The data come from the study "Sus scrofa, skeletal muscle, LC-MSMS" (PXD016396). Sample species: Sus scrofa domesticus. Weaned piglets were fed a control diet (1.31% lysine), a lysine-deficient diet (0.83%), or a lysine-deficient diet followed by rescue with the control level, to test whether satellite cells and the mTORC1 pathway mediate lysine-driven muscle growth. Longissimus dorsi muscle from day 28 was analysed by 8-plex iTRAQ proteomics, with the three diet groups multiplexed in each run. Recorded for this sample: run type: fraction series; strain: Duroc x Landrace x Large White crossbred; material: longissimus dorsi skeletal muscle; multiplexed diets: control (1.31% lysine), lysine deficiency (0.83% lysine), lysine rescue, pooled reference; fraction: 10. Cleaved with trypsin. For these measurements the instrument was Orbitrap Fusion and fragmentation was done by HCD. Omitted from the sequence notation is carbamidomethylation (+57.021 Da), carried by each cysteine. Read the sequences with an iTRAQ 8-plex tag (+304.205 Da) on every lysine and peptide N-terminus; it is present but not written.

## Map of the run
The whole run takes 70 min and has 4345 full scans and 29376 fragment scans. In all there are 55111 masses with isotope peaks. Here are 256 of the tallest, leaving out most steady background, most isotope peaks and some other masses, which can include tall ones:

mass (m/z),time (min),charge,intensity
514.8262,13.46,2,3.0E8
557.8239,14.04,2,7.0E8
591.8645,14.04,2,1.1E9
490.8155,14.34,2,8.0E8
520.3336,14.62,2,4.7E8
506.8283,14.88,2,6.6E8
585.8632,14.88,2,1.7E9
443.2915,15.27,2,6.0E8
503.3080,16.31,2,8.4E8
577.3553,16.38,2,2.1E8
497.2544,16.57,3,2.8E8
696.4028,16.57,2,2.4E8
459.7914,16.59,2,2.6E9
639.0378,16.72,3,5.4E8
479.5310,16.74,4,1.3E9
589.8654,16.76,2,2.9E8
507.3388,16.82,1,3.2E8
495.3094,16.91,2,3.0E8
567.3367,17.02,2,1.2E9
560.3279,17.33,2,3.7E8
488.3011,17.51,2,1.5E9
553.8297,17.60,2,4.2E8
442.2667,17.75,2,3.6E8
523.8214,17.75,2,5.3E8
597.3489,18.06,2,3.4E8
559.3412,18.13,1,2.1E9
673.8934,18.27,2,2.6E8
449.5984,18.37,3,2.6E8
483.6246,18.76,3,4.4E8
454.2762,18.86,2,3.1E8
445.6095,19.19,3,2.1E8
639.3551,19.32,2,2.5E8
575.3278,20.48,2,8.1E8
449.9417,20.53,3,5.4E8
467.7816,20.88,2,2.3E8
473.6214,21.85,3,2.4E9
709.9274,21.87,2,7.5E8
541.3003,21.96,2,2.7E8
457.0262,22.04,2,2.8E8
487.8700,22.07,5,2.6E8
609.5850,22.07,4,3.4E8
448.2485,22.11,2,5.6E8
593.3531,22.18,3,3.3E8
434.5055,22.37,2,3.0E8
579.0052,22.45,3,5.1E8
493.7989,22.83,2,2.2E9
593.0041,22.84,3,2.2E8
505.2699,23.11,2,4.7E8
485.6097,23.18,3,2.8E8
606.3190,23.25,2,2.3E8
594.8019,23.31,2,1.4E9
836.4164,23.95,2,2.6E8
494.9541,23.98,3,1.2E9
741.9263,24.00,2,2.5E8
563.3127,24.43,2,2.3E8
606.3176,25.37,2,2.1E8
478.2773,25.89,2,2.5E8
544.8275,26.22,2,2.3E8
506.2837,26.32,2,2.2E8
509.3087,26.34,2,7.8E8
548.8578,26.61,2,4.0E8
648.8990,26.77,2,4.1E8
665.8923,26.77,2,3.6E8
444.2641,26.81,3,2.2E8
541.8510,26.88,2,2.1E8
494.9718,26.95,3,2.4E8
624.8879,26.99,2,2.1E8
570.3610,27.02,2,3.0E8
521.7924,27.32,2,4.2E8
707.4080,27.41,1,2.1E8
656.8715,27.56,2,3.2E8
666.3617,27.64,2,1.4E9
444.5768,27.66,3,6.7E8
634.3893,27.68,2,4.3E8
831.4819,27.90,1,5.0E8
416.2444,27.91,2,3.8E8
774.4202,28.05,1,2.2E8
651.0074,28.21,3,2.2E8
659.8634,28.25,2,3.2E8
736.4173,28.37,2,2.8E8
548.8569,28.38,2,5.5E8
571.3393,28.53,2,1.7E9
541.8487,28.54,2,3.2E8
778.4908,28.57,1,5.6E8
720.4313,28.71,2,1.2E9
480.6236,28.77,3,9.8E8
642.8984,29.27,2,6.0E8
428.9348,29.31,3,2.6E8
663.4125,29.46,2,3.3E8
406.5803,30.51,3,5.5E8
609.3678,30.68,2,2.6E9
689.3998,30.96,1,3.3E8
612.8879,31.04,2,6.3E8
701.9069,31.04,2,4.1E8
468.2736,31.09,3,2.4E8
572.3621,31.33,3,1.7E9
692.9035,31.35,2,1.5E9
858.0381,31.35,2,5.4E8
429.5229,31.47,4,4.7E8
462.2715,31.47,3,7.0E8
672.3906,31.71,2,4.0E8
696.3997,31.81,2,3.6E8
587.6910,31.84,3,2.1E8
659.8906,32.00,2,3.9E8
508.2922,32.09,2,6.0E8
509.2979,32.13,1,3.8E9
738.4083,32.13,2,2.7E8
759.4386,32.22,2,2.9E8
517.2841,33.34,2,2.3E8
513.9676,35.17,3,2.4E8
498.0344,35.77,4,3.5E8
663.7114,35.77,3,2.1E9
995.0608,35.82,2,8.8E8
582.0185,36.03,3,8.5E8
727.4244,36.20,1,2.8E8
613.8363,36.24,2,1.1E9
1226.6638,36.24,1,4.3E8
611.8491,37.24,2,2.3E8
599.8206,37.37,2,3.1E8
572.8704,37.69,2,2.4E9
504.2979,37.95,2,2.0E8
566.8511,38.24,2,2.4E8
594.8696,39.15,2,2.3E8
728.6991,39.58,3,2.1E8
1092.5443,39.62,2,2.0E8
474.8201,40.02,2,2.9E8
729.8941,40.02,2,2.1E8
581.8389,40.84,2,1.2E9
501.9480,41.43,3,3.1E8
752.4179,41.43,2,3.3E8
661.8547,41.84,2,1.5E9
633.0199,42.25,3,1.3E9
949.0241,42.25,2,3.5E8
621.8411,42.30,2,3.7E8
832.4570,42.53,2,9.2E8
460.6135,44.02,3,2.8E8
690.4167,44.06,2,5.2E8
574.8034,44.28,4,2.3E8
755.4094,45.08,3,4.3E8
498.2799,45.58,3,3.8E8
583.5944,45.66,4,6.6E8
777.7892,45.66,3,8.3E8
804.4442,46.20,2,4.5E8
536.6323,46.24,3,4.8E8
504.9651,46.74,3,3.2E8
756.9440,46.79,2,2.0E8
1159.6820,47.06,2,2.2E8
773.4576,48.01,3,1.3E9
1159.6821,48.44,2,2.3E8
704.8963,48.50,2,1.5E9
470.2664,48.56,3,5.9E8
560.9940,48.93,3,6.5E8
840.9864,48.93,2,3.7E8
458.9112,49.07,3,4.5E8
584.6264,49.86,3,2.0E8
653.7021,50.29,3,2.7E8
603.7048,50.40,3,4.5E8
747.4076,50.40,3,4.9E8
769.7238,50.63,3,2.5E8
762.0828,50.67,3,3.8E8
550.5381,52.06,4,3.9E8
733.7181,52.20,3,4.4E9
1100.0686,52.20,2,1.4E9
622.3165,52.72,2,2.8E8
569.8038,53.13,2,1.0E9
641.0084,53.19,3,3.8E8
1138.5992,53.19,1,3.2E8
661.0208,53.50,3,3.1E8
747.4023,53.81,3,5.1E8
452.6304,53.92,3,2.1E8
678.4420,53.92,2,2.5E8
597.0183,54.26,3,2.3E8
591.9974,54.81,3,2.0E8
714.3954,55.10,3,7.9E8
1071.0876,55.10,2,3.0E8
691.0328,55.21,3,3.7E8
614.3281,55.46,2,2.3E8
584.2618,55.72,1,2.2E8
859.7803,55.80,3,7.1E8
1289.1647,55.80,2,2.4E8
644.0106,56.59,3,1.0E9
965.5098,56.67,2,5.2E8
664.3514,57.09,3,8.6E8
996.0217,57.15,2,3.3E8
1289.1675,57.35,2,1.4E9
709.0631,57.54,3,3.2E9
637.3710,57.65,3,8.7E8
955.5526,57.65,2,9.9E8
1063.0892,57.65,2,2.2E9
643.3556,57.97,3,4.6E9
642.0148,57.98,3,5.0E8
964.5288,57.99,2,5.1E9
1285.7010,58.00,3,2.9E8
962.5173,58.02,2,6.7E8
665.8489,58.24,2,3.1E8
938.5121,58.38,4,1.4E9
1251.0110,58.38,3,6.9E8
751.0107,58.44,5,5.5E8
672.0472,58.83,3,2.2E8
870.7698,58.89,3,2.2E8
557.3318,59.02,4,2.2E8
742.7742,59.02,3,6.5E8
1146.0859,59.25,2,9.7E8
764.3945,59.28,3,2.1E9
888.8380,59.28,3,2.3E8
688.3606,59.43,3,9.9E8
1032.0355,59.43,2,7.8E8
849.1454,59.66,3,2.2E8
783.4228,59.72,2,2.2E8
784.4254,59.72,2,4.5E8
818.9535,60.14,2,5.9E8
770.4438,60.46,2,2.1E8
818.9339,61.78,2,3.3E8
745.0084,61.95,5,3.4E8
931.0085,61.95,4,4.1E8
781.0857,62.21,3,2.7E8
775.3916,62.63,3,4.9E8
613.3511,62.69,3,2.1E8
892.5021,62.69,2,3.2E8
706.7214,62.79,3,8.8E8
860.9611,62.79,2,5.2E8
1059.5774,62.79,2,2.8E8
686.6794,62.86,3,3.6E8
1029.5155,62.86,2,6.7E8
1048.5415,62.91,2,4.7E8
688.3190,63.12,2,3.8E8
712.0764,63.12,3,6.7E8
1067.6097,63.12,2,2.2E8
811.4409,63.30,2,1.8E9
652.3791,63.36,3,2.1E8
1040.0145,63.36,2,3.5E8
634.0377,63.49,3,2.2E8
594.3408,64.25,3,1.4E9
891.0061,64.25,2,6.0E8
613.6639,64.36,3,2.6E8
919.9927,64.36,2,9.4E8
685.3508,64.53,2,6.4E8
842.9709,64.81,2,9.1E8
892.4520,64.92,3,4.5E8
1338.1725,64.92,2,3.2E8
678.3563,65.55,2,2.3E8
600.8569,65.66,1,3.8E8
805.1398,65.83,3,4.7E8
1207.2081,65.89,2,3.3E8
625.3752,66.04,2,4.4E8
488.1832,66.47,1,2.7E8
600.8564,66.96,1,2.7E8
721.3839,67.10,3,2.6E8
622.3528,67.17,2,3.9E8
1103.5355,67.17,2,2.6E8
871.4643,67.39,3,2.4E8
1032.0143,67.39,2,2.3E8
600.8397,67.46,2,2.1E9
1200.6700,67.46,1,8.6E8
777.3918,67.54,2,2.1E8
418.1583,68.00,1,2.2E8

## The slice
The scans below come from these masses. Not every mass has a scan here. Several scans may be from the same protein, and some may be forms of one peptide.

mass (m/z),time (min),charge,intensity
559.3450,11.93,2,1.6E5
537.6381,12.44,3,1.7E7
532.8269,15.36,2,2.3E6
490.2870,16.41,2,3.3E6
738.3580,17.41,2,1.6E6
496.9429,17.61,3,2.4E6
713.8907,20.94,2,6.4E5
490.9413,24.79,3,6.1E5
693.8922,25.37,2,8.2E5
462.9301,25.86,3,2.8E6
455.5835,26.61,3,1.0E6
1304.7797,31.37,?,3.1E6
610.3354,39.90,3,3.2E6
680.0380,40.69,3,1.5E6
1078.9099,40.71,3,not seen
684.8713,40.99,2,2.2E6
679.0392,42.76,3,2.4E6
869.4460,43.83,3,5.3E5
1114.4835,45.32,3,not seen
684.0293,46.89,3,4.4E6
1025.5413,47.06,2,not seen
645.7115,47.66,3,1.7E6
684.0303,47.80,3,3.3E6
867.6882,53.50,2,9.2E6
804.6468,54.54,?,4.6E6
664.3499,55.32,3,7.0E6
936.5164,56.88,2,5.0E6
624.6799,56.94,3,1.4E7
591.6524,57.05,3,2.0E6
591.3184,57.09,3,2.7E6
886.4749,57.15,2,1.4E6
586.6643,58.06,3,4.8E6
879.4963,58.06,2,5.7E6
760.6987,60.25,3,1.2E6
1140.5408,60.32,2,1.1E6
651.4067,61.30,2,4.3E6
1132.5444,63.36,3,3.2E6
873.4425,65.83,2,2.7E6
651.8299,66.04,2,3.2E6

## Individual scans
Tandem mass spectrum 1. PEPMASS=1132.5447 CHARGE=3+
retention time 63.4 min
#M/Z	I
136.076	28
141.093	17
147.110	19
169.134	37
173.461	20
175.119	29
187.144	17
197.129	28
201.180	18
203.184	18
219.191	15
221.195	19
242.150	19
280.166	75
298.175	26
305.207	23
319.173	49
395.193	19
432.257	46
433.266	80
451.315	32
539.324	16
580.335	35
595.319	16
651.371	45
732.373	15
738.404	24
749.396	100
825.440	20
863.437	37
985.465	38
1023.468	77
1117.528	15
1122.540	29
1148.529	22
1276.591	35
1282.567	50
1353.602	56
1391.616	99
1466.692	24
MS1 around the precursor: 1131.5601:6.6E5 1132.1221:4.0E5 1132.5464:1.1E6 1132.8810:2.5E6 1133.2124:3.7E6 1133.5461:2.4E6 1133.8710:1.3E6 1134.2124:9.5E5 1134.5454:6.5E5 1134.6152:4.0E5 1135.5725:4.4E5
Fragment assignments: 136.076 immonium Y; 169.134 internal PV-CO; 175.119 y1; 197.129 internal PV; 242.150 internal LQ; 280.166 internal PVT-H2O; 298.175 internal PVT; 319.173 y3; 432.257 y4; 433.266 b1; 580.335 b2; 595.319 y5; 651.371 b3; 732.373 y7-NH3; 738.404 b4; 749.396 y7; 825.440 b5; 863.437 y8; 985.465 b6; 1023.468 y9; 1122.540 y10; 1148.529 b7; 1276.591 b8; 1282.567 y11; 1353.602 y12; 1391.616 b9; 1466.692 y13
Peptide: QFASSCYQDPVTLQLACVCNPGYIGSR
Reliability: high, 99%
Source protein: Laminin subunit beta-1 (A0A8D1QYF3)

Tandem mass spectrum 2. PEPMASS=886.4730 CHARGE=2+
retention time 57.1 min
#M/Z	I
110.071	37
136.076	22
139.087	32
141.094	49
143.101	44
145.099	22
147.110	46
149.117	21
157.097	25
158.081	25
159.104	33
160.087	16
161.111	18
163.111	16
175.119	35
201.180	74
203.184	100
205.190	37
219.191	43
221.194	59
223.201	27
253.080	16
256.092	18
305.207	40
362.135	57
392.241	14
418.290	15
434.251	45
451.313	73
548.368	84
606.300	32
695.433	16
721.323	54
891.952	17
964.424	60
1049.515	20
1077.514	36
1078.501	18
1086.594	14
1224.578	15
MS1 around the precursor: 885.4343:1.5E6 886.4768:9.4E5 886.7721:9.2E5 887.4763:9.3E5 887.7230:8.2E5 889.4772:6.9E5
Fragment assignments: 305.207 whole tag; 434.251 b1; 451.313 y1; 548.368 y2; 606.300 b3; 695.433 y3; 721.323 b4; 964.424 b6; 1049.515 a7; 1077.514 b7; 1224.578 b8
Peptide: EGDDWGIFPK
Reliability: high, 99%
Source protein: Peptidyl-prolyl cis-trans isomerase D (PPID, A0A4X1TWD6)

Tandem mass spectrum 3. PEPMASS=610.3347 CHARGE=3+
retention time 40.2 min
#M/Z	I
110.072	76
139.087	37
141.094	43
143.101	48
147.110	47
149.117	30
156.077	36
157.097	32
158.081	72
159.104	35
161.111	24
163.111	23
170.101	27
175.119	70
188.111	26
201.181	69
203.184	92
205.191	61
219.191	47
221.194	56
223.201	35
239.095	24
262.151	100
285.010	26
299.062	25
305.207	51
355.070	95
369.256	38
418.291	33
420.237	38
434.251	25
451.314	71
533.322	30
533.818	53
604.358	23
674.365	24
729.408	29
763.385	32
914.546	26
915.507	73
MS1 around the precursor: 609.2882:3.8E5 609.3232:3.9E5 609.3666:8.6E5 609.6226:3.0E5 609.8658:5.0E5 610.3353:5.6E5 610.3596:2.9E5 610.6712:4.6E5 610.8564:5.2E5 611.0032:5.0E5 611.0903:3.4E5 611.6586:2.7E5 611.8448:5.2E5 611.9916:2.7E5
Fragment assignments: 175.119 y1; 262.151 y2; 369.256 b1^2+; 533.818 b4^2+; 763.385 y6
Peptide: KVDDIICDSR
Reliability: fairly high, 90%
Source protein: Laminin subunit beta-1 (A0A8D1QYF3)

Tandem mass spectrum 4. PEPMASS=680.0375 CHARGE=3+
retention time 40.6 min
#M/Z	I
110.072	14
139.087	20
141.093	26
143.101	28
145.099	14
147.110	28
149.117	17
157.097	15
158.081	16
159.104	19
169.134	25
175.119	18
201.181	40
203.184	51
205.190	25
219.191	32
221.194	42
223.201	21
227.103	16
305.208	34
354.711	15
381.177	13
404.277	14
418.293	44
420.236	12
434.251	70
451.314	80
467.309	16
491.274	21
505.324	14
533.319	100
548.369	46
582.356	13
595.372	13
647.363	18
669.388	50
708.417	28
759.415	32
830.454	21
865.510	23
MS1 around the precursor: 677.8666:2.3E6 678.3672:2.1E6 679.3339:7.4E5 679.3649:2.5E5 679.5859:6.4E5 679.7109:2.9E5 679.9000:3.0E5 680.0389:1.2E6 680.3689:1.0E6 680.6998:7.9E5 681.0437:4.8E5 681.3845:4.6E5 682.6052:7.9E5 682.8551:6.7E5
Fragment assignments: 434.251 b1; 451.314 y1; 505.324 a2; 533.319 b2; 582.356 y2; 669.388 y3; 759.415 b4; 830.454 b5; 865.510 y5
Peptide: EVPEATQNPVSMK
Reliability: high, 99%
Source protein: Myb-binding protein 1A (A0A8D0RJE3)

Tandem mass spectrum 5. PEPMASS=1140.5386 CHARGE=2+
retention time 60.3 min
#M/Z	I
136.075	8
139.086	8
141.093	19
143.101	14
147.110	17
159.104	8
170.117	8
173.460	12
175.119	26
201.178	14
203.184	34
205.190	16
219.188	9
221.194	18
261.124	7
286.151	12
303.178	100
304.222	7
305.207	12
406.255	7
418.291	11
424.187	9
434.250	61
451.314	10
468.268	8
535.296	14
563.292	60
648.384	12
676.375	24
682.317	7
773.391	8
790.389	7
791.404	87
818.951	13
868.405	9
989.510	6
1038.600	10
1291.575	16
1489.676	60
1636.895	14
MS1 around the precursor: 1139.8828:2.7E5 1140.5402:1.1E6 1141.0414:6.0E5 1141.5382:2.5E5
Fragment assignments: 136.075 immonium Y; 175.119 y1; 261.124 internal PY; 286.151 y2-NH3; 303.178 y2; 406.255 a1; 424.187 internal PYY; 434.250 b1; 535.296 a2; 563.292 b2; 648.384 a3; 676.375 b3; 682.317 y5; 773.391 b4-H2O; 791.404 b4; 868.405 y6; 989.510 b6; 1291.575 y9; 1489.676 y11
Peptide: EEIDPTPYYWYTDQR
Reliability: high, 99%
Source protein: Asparagine--tRNA ligase, cytoplasmic (NARS1, A0A4X1U3D2)

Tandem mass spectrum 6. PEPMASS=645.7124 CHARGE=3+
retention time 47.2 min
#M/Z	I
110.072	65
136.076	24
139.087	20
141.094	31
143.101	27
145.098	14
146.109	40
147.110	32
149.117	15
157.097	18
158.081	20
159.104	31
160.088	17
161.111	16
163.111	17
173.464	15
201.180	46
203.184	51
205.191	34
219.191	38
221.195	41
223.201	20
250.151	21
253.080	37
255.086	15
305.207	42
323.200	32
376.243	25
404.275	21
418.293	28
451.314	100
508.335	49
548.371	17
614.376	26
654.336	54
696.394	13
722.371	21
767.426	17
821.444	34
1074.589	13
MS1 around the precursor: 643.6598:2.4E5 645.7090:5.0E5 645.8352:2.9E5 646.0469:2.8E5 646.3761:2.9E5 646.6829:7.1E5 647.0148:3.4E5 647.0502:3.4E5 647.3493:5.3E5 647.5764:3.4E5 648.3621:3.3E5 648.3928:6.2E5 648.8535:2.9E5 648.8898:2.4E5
Fragment assignments: 110.072 immonium H; 305.207 whole tag; 323.200 y3^2+; 418.293 b1; 451.314 y1; 508.335 y2; 722.371 b4; 821.444 b5; 1074.589 b8-H2O
Peptide: LCSGVLGTVVHGK
Reliability: high, 99%
Source protein: Mitochondrial carrier homolog 2 (MTCH2, A0A4X1VKI6)

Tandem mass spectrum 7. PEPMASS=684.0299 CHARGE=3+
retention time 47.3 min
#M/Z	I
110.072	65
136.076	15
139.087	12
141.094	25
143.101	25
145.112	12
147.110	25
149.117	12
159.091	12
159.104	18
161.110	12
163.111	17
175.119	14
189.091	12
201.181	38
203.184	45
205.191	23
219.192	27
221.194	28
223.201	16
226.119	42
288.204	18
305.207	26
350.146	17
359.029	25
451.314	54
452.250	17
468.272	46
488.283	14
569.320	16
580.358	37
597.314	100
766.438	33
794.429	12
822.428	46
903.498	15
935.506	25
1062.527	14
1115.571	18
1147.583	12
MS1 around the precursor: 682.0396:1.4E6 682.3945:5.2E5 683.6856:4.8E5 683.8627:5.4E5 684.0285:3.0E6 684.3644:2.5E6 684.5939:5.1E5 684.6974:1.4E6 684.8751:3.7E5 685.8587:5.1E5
Fragment assignments: 110.072 immonium H; 136.076 immonium Y; 159.091 immonium W; 226.119 internal PQ; 350.146 internal PDH; 451.314 y1; 452.250 y4^2+; 468.272 b1; 569.320 a2; 580.358 y2; 597.314 b2; 766.438 y3; 794.429 a4; 822.428 b4; 903.498 y4; 935.506 b5; 1115.571 y6; 1147.583 b7
Peptide: YEPQLPDHWEK
Reliability: high, 99%
Source protein: Laminin subunit beta-1 (A0A8D1QYF3)

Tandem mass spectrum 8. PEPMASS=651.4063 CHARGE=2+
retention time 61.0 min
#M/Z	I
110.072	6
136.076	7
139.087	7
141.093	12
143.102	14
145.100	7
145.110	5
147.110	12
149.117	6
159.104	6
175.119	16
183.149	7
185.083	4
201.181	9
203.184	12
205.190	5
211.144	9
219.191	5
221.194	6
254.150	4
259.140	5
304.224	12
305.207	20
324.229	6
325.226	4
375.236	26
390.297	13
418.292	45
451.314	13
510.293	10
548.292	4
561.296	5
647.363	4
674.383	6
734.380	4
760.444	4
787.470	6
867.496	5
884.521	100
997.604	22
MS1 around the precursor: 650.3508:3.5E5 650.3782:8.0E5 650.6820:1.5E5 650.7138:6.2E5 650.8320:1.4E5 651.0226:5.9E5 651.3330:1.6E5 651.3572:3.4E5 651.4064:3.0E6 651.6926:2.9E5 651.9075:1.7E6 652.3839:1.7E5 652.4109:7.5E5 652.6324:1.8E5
Fragment assignments: 175.119 y1; 183.149 internal PL-CO; 211.144 internal PL; 259.140 y2-NH3; 324.229 internal PLL; 375.236 y3; 418.292 b1; 510.293 internal PLLAD; 561.296 y5; 674.383 y6; 787.470 y7; 867.496 y8-NH3; 884.521 y8
Peptide: IPLLADVTR
Reliability: high, 99%
Source protein: Peroxiredoxin-2 (PRDX2, P52552)

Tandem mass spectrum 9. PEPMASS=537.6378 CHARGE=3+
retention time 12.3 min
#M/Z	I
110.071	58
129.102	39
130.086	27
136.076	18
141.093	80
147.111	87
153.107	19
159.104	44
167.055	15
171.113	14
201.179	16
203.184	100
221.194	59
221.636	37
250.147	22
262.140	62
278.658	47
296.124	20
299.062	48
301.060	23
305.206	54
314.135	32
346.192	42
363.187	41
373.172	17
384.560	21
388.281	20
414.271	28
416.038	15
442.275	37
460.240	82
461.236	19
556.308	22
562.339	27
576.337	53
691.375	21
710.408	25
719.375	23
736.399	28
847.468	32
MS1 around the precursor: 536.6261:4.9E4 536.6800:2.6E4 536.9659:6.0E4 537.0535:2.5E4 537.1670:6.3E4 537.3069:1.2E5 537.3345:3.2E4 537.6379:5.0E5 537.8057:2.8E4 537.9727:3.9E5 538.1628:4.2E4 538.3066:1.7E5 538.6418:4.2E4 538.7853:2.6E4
Fragment assignments: none made
Peptide: unknown

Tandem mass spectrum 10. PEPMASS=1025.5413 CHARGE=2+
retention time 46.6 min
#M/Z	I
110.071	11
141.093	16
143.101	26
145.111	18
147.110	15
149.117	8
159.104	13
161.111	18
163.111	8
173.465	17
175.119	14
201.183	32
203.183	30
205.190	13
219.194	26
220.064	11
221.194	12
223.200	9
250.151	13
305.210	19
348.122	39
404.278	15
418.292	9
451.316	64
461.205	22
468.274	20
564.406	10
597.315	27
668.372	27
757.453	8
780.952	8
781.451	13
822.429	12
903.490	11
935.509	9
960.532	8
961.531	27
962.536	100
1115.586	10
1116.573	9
The same neutral mass as scan 7, in a different charge state. Recurring here: that scan's b1, b2, b4, b5, y1, y4 and y6.
Fragment assignments: 110.071 immonium H; 305.210 whole tag; 451.316 y1; 468.274 b1; 597.315 b2; 822.429 b4; 903.490 y4; 935.509 b5; 1115.586 y6
Peptide: YEPQLPDHWEK
Reliability: high, 99%
Source protein: Laminin subunit beta-1 (A0A8D1QYF3)

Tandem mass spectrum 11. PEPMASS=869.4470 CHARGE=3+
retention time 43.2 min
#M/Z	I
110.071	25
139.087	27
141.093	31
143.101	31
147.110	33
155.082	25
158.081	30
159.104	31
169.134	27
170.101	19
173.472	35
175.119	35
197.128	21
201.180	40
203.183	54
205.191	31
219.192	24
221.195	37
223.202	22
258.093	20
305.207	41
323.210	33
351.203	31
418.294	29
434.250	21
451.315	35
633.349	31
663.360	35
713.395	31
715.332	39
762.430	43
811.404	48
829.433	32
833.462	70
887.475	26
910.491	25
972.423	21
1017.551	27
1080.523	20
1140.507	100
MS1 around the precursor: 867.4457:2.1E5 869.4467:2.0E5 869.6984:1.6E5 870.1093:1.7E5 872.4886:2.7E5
Fragment assignments: 175.119 y1; 351.203 internal PGPV; 434.250 b1; 663.360 b3; 715.332 y6; 762.430 b4; 833.462 b5; 972.423 y8; 1017.551 b7; 1140.507 y10
Peptide: ETQVAPSPGPVVPAPCPAQEDR
Reliability: fairly high, 90%
Source protein: Paralemmin-1 (PALM, Q2MJV8)

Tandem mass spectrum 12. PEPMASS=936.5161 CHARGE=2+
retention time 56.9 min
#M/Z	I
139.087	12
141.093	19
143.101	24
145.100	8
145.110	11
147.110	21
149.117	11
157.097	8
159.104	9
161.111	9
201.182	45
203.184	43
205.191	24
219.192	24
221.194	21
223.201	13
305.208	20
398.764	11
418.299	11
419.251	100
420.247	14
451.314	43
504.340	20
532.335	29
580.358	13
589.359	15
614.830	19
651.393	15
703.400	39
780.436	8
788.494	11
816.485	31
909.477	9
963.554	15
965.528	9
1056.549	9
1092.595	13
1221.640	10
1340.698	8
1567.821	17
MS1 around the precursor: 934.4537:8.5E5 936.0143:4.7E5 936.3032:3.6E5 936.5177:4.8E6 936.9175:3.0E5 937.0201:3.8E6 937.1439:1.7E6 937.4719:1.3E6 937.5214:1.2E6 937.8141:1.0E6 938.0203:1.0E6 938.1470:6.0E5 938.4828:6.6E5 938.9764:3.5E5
Fragment assignments: 419.251 b1; 451.314 y1; 504.340 a2; 532.335 b2; 580.358 y2; 589.359 b3; 651.393 y3; 703.400 b4; 780.436 y4; 788.494 a5; 816.485 b5; 909.477 y5; 963.554 b6; 1056.549 y6; 1092.595 b7; 1221.640 b8; 1340.698 y9
Peptide: NIGNLFEEAEK
Reliability: high, 99%
Source protein: Laminin subunit beta-1 (A0A8D1QYF3)

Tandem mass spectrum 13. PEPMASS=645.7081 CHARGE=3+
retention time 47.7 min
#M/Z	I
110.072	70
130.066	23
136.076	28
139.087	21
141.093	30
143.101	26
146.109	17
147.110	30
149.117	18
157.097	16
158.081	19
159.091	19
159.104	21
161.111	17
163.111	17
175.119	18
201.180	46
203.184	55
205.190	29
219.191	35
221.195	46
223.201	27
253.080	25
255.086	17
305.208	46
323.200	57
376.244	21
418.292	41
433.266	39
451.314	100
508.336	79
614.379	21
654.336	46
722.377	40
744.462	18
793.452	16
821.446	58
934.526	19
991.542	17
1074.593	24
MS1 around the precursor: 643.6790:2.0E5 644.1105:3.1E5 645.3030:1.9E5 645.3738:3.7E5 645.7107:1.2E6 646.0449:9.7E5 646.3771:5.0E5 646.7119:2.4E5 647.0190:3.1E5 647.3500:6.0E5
The same precursor as scan 6 and at about the same time. Shared peaks include that scan's b1, b4, b5, y1, y2 and y3^2+.
Fragment assignments: 110.072 immonium H; 305.208 whole tag; 323.200 y3^2+; 418.292 b1; 451.314 y1; 508.336 y2; 722.377 b4; 744.462 y4; 793.452 a5; 821.446 b5; 934.526 b6; 991.542 b7; 1074.593 b8-H2O
Peptide: LCSGVLGTVVHGK
Reliability: high, 99%
Source protein: Mitochondrial carrier homolog 2 (MTCH2, A0A4X1VKI6)

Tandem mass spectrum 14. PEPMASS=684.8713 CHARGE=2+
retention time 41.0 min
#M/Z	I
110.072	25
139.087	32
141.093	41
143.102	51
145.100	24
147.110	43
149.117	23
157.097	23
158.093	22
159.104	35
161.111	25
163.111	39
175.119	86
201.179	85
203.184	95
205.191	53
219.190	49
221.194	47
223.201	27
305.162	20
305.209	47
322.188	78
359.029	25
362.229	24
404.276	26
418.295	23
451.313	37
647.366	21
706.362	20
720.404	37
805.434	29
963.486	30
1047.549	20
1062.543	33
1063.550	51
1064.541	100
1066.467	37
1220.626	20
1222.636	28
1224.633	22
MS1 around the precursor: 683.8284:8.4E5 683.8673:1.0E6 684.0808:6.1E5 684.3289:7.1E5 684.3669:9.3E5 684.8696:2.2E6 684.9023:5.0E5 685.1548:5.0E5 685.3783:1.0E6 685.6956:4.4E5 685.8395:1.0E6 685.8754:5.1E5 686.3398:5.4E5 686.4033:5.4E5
Fragment assignments: 158.093 y1-NH3; 175.119 y1; 305.162 y2-NH3; 322.188 y2; 706.362 b4; 720.404 y6; 805.434 b5; 963.486 y8; 1047.549 b7
Peptide: TNEGVIEFR
Reliability: high, 99%
Source protein: Serine and arginine rich splicing factor 6 (A0A8D1T2I2)

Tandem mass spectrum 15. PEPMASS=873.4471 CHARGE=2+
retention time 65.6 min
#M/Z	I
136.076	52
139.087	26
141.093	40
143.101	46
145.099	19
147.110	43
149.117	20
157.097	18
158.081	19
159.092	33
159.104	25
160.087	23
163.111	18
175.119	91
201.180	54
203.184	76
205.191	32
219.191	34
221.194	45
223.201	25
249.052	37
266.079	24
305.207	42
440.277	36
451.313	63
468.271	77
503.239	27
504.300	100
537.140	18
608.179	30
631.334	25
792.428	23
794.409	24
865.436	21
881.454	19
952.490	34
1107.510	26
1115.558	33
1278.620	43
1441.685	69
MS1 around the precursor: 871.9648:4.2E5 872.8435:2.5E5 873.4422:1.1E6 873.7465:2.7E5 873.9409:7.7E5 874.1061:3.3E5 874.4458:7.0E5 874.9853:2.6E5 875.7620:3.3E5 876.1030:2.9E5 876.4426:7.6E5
Fragment assignments: 136.076 immonium Y; 175.119 y1; 440.277 a1; 468.271 b1; 504.300 y4; 631.334 b2; 794.409 b3; 865.436 b4; 881.454 y7; 952.490 y8; 1115.558 y9; 1278.620 y10
Peptide: YYYAVYDMVVR
Reliability: high, 99%
Source protein: Laminin subunit beta-1 (A0A8D1QYF3)

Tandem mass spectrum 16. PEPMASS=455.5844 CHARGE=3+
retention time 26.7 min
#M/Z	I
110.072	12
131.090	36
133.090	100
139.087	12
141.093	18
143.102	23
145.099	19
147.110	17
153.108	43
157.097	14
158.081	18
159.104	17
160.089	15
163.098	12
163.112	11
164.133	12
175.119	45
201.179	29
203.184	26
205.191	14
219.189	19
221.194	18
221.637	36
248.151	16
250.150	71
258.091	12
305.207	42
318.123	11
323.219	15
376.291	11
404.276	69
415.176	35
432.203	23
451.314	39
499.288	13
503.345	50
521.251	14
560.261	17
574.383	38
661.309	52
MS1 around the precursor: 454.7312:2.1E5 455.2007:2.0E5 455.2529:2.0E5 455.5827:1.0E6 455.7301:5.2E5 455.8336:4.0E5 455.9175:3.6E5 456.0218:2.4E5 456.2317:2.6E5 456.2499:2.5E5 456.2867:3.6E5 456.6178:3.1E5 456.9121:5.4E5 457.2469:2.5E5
Fragment assignments: none made
Peptide: not identified

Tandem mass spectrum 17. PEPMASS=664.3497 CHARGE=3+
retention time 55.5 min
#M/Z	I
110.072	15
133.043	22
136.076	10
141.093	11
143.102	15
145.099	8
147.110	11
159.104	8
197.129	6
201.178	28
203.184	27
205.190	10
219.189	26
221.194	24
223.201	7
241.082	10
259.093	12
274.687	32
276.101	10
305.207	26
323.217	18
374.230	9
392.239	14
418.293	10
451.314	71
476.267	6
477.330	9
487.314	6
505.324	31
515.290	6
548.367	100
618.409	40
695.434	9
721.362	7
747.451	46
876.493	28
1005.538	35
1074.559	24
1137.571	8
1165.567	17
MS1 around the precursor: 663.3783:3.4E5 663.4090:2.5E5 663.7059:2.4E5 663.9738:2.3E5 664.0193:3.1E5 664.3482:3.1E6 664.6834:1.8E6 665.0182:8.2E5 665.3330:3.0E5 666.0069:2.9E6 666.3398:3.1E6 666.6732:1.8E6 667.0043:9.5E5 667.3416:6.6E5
Fragment assignments: none made
Peptide: no confident match

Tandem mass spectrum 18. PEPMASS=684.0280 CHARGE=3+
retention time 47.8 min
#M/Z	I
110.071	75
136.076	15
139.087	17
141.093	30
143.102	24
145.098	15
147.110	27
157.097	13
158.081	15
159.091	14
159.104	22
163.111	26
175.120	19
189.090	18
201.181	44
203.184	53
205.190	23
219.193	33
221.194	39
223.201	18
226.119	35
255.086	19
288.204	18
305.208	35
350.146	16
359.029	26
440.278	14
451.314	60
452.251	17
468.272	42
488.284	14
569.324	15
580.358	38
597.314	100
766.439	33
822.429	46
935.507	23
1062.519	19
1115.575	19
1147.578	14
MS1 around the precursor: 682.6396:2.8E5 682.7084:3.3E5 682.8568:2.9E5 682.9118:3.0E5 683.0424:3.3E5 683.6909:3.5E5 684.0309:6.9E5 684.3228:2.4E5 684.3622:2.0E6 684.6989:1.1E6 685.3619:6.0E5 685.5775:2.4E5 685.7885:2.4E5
Same precursor as scan 7 and at about the same time. Recurring here: that scan's b4, b5, b7, y1, y2, y3, y4^2+ and y6.
Fragment assignments: 110.071 immonium H; 136.076 immonium Y; 159.091 immonium W; 226.119 internal PQ; 305.208 whole tag; 350.146 internal PDH; 440.278 a1; 451.314 y1; 452.251 y4^2+; 468.272 b1; 569.324 a2; 580.358 y2; 597.314 b2; 766.439 y3; 822.429 b4; 935.507 b5; 1115.575 y6; 1147.578 b7
Peptide: YEPQLPDHWEK
Reliability: high, 99%
Source protein: Laminin subunit beta-1 (A0A8D1QYF3)

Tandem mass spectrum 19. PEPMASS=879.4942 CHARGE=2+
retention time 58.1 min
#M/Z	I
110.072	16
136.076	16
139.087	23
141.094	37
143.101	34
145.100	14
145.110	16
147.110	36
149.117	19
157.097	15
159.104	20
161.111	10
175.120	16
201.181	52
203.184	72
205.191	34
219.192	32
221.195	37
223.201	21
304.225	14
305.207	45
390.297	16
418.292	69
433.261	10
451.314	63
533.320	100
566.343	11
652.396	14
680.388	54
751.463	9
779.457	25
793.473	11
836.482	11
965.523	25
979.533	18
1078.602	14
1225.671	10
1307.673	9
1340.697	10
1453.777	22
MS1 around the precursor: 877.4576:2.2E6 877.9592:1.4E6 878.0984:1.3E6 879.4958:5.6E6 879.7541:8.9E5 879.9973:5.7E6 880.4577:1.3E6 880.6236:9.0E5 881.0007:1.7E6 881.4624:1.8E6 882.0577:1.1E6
Fragment assignments: 157.097 internal VG; 390.297 a1; 418.292 b1; 451.314 y1; 533.320 b2; 566.343 y2; 652.396 a3; 680.388 b3; 751.463 a4; 779.457 b4; 793.473 y4; 836.482 b5; 965.523 b6; 979.533 y6; 1078.602 b7; 1225.671 y8; 1307.673 b9; 1340.697 y9
Peptide: IDFVGELNDK
Reliability: high, 99%
Source protein: Aminopeptidase (NPEPPS, A0A8D1IV89)

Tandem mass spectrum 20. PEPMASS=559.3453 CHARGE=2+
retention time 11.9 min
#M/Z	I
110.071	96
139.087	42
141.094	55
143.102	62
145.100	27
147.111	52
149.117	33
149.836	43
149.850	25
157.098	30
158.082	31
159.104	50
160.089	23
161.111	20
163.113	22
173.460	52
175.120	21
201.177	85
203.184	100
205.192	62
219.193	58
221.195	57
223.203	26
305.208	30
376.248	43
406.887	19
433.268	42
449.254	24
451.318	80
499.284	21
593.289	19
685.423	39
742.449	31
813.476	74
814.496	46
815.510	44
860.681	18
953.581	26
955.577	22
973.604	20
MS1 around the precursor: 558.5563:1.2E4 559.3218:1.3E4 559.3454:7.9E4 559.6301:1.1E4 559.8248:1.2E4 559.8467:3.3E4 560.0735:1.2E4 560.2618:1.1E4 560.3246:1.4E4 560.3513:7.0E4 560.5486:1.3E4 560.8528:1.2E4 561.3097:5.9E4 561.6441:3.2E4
Fragment assignments: none made
Peptide: unidentified

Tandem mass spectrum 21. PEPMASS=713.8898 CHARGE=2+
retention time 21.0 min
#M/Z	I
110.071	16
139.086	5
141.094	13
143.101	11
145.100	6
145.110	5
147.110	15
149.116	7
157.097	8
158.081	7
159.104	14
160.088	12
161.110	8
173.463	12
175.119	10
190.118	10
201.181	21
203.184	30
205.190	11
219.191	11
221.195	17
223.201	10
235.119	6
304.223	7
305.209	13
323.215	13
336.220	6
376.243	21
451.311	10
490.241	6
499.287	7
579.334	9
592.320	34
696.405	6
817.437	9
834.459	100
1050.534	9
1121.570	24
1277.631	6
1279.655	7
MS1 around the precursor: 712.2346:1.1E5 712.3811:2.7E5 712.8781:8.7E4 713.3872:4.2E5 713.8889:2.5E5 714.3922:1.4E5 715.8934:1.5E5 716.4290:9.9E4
Fragment assignments: 110.071 immonium H; 175.119 y1; 376.243 b1; 490.241 internal PASPH; 579.334 y5; 592.320 b3; 817.437 y8-NH3; 834.459 y8; 1050.534 y10
Peptide: ATDPASPHIGR at M+1
Reliability: low, 45%
Source protein: Supervillin (SVIL, A0A8D1RTJ4), if the peptide is right

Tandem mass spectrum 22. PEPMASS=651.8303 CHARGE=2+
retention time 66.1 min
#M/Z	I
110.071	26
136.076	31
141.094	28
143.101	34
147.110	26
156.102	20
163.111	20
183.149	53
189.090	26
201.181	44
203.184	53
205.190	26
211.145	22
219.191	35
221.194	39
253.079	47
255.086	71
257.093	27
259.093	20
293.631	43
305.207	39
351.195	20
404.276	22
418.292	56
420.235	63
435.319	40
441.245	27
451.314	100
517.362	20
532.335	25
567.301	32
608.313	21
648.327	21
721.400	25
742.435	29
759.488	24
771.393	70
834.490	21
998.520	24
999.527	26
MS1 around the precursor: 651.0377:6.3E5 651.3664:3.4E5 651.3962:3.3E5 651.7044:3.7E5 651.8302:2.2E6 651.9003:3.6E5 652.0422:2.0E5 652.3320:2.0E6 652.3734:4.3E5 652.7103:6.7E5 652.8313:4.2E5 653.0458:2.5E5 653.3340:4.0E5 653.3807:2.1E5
Fragment assignments: none made
Peptide: no reliable match

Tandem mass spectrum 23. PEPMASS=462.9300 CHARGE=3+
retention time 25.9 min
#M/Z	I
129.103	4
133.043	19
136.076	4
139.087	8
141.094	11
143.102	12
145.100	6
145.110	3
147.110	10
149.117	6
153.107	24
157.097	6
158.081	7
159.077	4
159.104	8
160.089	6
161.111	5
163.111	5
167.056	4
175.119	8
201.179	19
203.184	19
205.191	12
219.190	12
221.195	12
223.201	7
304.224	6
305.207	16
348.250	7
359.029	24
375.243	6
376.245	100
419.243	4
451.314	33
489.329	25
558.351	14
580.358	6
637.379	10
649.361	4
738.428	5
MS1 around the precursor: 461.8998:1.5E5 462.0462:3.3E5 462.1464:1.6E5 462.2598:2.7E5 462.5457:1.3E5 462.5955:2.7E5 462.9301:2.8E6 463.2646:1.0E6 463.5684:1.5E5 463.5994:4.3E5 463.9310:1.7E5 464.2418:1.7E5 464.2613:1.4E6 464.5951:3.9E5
Fragment assignments: 133.043 immonium C(cam); 348.250 a1; 376.245 b1; 451.314 y1; 489.329 b2; 580.358 y2; 637.379 y3; 649.361 b3; 738.428 y4
Peptide: ALCTGEK
Reliability: fairly high, 95%
Source protein: Peptidyl-prolyl cis-trans isomerase D (PPID, A0A4X1TWD6)

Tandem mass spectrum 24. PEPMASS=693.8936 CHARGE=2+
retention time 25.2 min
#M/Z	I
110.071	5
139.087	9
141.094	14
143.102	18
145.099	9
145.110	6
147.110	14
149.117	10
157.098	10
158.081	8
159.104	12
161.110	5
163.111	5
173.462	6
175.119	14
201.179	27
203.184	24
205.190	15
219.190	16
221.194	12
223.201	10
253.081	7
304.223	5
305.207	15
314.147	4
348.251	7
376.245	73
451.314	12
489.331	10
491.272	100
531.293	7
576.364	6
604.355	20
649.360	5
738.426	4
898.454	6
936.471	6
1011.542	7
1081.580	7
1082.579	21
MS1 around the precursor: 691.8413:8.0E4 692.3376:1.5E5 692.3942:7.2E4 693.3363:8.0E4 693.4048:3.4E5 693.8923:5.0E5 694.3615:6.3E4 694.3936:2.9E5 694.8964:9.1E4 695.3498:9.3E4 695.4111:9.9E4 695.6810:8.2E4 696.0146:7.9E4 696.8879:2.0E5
Same neutral mass as scan 23, in a different charge state. Recurring here: scan 23's b1, b2, b3, y1 and y4.
Fragment assignments: 348.251 a1; 376.245 b1; 451.314 y1; 489.331 b2; 649.360 b3; 738.426 y4; 898.454 y5; 936.471 b6; 1011.542 y6
Peptide: ALCTGEK
Reliability: fairly high, 90%
Source protein: Peptidyl-prolyl cis-trans isomerase D (PPID, A0A4X1TWD6)

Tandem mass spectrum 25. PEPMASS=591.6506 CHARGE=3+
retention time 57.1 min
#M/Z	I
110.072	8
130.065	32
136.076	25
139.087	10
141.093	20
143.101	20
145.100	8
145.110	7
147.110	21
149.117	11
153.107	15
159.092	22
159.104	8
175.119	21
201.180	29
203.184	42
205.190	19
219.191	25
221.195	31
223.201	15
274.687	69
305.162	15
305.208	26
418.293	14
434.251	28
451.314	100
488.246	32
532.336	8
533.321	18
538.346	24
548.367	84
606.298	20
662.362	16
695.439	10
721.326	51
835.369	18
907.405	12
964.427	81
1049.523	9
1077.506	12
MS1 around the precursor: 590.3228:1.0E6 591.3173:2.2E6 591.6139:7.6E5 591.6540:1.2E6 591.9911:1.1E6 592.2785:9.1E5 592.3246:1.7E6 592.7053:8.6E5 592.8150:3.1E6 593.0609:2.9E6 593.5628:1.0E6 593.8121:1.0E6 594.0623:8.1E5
Fragment assignments: 159.092 immonium W; 274.687 y2^2+; 305.208 whole tag; 434.251 b1; 451.314 y1; 548.367 y2; 606.298 b3; 695.439 y3; 721.326 b4; 907.405 b5; 964.427 b6; 1077.506 b7
Peptide: EGDDWGIFPK at M+1
Reliability: high, 99%
Source protein: Peptidyl-prolyl cis-trans isomerase D (PPID, A0A4X1TWD6)

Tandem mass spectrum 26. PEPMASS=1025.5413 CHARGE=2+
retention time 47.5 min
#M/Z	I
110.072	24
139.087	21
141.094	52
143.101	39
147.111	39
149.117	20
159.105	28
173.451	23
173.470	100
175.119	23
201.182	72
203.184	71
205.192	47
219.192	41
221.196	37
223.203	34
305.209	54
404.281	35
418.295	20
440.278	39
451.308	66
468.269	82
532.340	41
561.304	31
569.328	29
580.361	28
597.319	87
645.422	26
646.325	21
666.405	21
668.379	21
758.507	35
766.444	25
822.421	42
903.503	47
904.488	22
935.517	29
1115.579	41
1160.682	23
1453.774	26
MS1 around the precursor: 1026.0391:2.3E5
The same precursor as scan 10. Shared peaks include scan 10's b1, b2, b4, b5, y4 and y6.
Fragment assignments: 110.072 immonium H; 440.278 a1; 468.269 b1; 569.328 a2; 580.361 y2; 597.319 b2; 766.444 y3; 822.421 b4; 903.503 y4; 935.517 b5; 1115.579 y6; 1453.774 y9
Peptide: YEPQLPDHWEK
Reliability: high, 99%
Source protein: Laminin subunit beta-1 (A0A8D1QYF3)

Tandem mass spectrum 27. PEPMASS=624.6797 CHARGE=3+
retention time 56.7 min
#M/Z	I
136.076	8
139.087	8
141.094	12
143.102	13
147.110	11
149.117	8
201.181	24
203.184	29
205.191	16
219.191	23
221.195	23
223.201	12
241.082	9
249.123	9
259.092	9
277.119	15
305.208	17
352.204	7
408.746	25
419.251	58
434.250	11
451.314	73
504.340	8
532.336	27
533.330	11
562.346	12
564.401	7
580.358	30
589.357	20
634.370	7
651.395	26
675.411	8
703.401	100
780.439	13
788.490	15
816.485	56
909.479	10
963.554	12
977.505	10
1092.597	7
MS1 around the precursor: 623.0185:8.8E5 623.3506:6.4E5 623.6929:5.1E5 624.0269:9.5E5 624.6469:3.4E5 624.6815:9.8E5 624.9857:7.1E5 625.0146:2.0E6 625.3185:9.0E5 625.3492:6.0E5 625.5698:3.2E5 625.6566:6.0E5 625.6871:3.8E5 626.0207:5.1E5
Same neutral mass as scan 12, at another charge and at about the same time. Recurring here: that scan's b5, b6, b7, y1, y2, y3, y4 and y5.
Fragment assignments: 241.082 internal EE-H2O; 249.123 internal FE-CO; 259.092 internal EE; 277.119 internal FE; 419.251 b1; 451.314 y1; 504.340 a2; 532.336 b2; 562.346 y2-H2O; 580.358 y2; 589.357 b3; 634.370 y3-NH3; 651.395 y3; 675.411 a4; 703.401 b4; 780.439 y4; 788.490 a5; 816.485 b5; 909.479 y5; 963.554 b6; 1092.597 b7
Peptide: NIGNLFEEAEK
Reliability: high, 99%
Source protein: Laminin subunit beta-1 (A0A8D1QYF3)

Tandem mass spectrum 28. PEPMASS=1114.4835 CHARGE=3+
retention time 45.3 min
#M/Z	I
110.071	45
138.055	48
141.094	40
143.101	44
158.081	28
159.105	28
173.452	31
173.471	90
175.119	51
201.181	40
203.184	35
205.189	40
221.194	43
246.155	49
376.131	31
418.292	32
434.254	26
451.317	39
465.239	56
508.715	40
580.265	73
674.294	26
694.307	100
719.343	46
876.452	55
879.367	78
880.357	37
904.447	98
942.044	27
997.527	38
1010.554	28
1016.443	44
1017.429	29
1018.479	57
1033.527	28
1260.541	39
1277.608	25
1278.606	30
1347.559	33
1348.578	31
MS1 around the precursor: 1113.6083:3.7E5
Fragment assignments: 110.071 immonium H; 175.119 y1; 246.155 y2; 465.239 b1; 508.715 y8^2+; 580.265 b2; 674.294 y11^2+; 694.307 b4; 719.343 y6; 876.452 a6; 879.367 y7; 904.447 b6; 1018.479 b7; 1260.541 y10; 1347.559 y11
Peptide: CDGGPINCTNVQVCDSPFHCSQEEAR
Reliability: fairly high, 90%
Source protein: inorganic diphosphatase (A0A8D1ZSH8)

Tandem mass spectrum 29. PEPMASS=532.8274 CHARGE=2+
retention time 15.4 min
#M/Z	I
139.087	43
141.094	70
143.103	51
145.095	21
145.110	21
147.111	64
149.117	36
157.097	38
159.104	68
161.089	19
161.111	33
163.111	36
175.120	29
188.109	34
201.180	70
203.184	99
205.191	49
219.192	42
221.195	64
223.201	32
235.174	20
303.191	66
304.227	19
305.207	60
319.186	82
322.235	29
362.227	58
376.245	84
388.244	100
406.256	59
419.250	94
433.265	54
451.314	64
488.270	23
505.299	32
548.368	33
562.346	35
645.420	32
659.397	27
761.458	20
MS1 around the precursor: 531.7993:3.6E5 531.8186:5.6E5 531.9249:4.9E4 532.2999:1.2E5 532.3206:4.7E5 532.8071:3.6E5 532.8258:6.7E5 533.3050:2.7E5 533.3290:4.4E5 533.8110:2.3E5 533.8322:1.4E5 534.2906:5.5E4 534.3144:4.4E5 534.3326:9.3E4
Fragment assignments: none made
Peptide: not identified

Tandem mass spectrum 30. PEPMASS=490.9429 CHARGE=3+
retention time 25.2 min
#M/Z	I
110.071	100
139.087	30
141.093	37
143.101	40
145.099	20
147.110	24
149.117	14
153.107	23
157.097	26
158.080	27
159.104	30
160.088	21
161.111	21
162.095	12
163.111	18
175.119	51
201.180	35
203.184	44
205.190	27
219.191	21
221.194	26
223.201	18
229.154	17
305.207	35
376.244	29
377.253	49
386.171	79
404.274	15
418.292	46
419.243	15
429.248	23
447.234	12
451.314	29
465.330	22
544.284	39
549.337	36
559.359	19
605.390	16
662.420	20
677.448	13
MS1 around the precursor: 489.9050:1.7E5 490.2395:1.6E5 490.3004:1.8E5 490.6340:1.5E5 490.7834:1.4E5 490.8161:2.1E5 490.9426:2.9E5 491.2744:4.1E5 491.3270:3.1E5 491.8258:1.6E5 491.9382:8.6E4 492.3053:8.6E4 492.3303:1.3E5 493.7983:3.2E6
Fragment assignments: 110.071 immonium H; 175.119 y1; 418.292 b1; 447.234 y5; 544.284 y6; 549.337 b2; 662.420 b3
Peptide: IMIHQPSGGAR
Reliability: high, 99%
Source protein: ATP-dependent Clp protease proteolytic subunit (CLPP, A0A4X1VKX9)

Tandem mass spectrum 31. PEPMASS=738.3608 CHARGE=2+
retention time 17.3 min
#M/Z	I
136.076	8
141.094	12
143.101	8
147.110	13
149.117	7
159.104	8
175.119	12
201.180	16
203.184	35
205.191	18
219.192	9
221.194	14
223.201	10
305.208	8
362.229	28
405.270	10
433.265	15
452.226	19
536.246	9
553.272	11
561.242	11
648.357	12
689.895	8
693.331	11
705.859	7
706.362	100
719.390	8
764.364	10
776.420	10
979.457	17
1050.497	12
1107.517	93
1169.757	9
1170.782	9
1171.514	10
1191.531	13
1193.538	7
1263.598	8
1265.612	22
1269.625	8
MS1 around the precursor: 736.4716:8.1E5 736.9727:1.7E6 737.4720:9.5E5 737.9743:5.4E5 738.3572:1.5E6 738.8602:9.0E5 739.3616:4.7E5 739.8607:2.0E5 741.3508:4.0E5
Fragment assignments: 136.076 immonium Y; 175.119 y1; 362.229 b1; 405.270 a2; 433.265 b2; 452.226 y4; 536.246 y5-NH3; 553.272 y5; 648.357 b4; 693.331 y7-CH4SO; 706.362 parent-CH4SO^2+; 719.390 b5; 764.364 y8-CH4SO; 776.420 b6; 979.457 y10-CH4SO; 1050.497 y11-CH4SO
Peptide: GASQAGM[+15.9949]TGYGR
Reliability: high, 99%
Source protein: Transgelin (TAGLN, A0A8D0K2G7)

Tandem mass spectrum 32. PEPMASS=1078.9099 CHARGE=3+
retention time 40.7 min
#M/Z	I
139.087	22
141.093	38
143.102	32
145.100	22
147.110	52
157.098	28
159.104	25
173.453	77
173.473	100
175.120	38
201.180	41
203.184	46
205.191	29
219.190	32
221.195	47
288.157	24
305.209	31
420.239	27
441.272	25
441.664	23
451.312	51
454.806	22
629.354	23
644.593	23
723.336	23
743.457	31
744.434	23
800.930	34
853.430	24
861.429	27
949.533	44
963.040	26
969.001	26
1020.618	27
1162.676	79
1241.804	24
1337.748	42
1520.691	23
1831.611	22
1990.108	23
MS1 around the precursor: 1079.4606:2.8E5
Fragment assignments: none made
Peptide: none found

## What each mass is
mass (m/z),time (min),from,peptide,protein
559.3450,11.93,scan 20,unknown,-
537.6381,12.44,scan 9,unknown,-
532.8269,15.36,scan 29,unknown,-
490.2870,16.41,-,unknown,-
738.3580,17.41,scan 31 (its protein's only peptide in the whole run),GASQAGM[+15.9949]TGYGR,TAGLN (rests on one peptide)
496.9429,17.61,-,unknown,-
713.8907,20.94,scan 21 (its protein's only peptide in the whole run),ATDPASPHIGR at M+1 (only a guess),"SVIL, if the peptide is right (rests on one peptide)"
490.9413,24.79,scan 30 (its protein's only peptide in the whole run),IMIHQPSGGAR,CLPP (rests on one peptide)
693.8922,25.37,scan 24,ALCTGEK,PPID
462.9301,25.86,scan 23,ALCTGEK,PPID
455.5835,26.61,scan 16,unknown,-
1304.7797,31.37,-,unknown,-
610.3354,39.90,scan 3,KVDDIICDSR,Laminin subunit beta-1 (A0A8D1QYF3)
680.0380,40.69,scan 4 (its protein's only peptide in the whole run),EVPEATQNPVSMK,Myb-binding protein 1A (A0A8D0RJE3) (rests on one peptide)
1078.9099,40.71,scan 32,unknown,-
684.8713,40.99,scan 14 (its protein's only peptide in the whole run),TNEGVIEFR,Serine and arginine rich splicing factor 6 (A0A8D1T2I2) (rests on one peptide)
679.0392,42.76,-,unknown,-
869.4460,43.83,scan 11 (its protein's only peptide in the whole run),ETQVAPSPGPVVPAPCPAQEDR,PALM (rests on one peptide)
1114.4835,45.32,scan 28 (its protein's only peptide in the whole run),CDGGPINCTNVQVCDSPFHCSQEEAR,inorganic diphosphatase (A0A8D1ZSH8) (rests on one peptide)
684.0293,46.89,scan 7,YEPQLPDHWEK,Laminin subunit beta-1 (A0A8D1QYF3)
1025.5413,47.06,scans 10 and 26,YEPQLPDHWEK,Laminin subunit beta-1 (A0A8D1QYF3)
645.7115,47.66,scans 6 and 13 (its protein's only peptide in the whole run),LCSGVLGTVVHGK,MTCH2 (rests on one peptide)
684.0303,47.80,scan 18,YEPQLPDHWEK,Laminin subunit beta-1 (A0A8D1QYF3)
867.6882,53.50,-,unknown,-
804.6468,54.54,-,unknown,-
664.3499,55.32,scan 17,unknown,-
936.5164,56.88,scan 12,NIGNLFEEAEK,Laminin subunit beta-1 (A0A8D1QYF3)
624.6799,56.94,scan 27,NIGNLFEEAEK,Laminin subunit beta-1 (A0A8D1QYF3)
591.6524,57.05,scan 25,EGDDWGIFPK at M+1,PPID
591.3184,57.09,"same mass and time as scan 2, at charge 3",EGDDWGIFPK,PPID
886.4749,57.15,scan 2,EGDDWGIFPK,PPID
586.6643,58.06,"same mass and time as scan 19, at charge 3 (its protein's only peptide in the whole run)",IDFVGELNDK,NPEPPS (rests on one peptide)
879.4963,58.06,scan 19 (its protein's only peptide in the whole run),IDFVGELNDK,NPEPPS (rests on one peptide)
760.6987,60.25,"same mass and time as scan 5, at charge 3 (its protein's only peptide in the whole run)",EEIDPTPYYWYTDQR,NARS1 (rests on one peptide)
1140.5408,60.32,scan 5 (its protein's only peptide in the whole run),EEIDPTPYYWYTDQR,NARS1 (rests on one peptide)
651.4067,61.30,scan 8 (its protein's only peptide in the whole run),IPLLADVTR,PRDX2 (rests on one peptide)
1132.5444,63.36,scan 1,QFASSCYQDPVTLQLACVCNPGYIGSR,Laminin subunit beta-1 (A0A8D1QYF3)
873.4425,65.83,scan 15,YYYAVYDMVVR,Laminin subunit beta-1 (A0A8D1QYF3)
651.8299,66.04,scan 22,unknown,-

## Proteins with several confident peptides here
- Scans 1, 3, 7, 10, 12, 15, 18, 26 and 27: 5 peptides of Laminin subunit beta-1 (A0A8D1QYF3). These scans cover residues 278-287, 352-362, 710-720, 1022-1048 and 1339-1349 of its 1848 residues.
- Scans 2, 23, 24 and 25: 2 peptides of Peptidyl-prolyl cis-trans isomerase D (PPID, A0A4X1TWD6). These scans cover residues 50-56 and 186-195 of its 371 residues.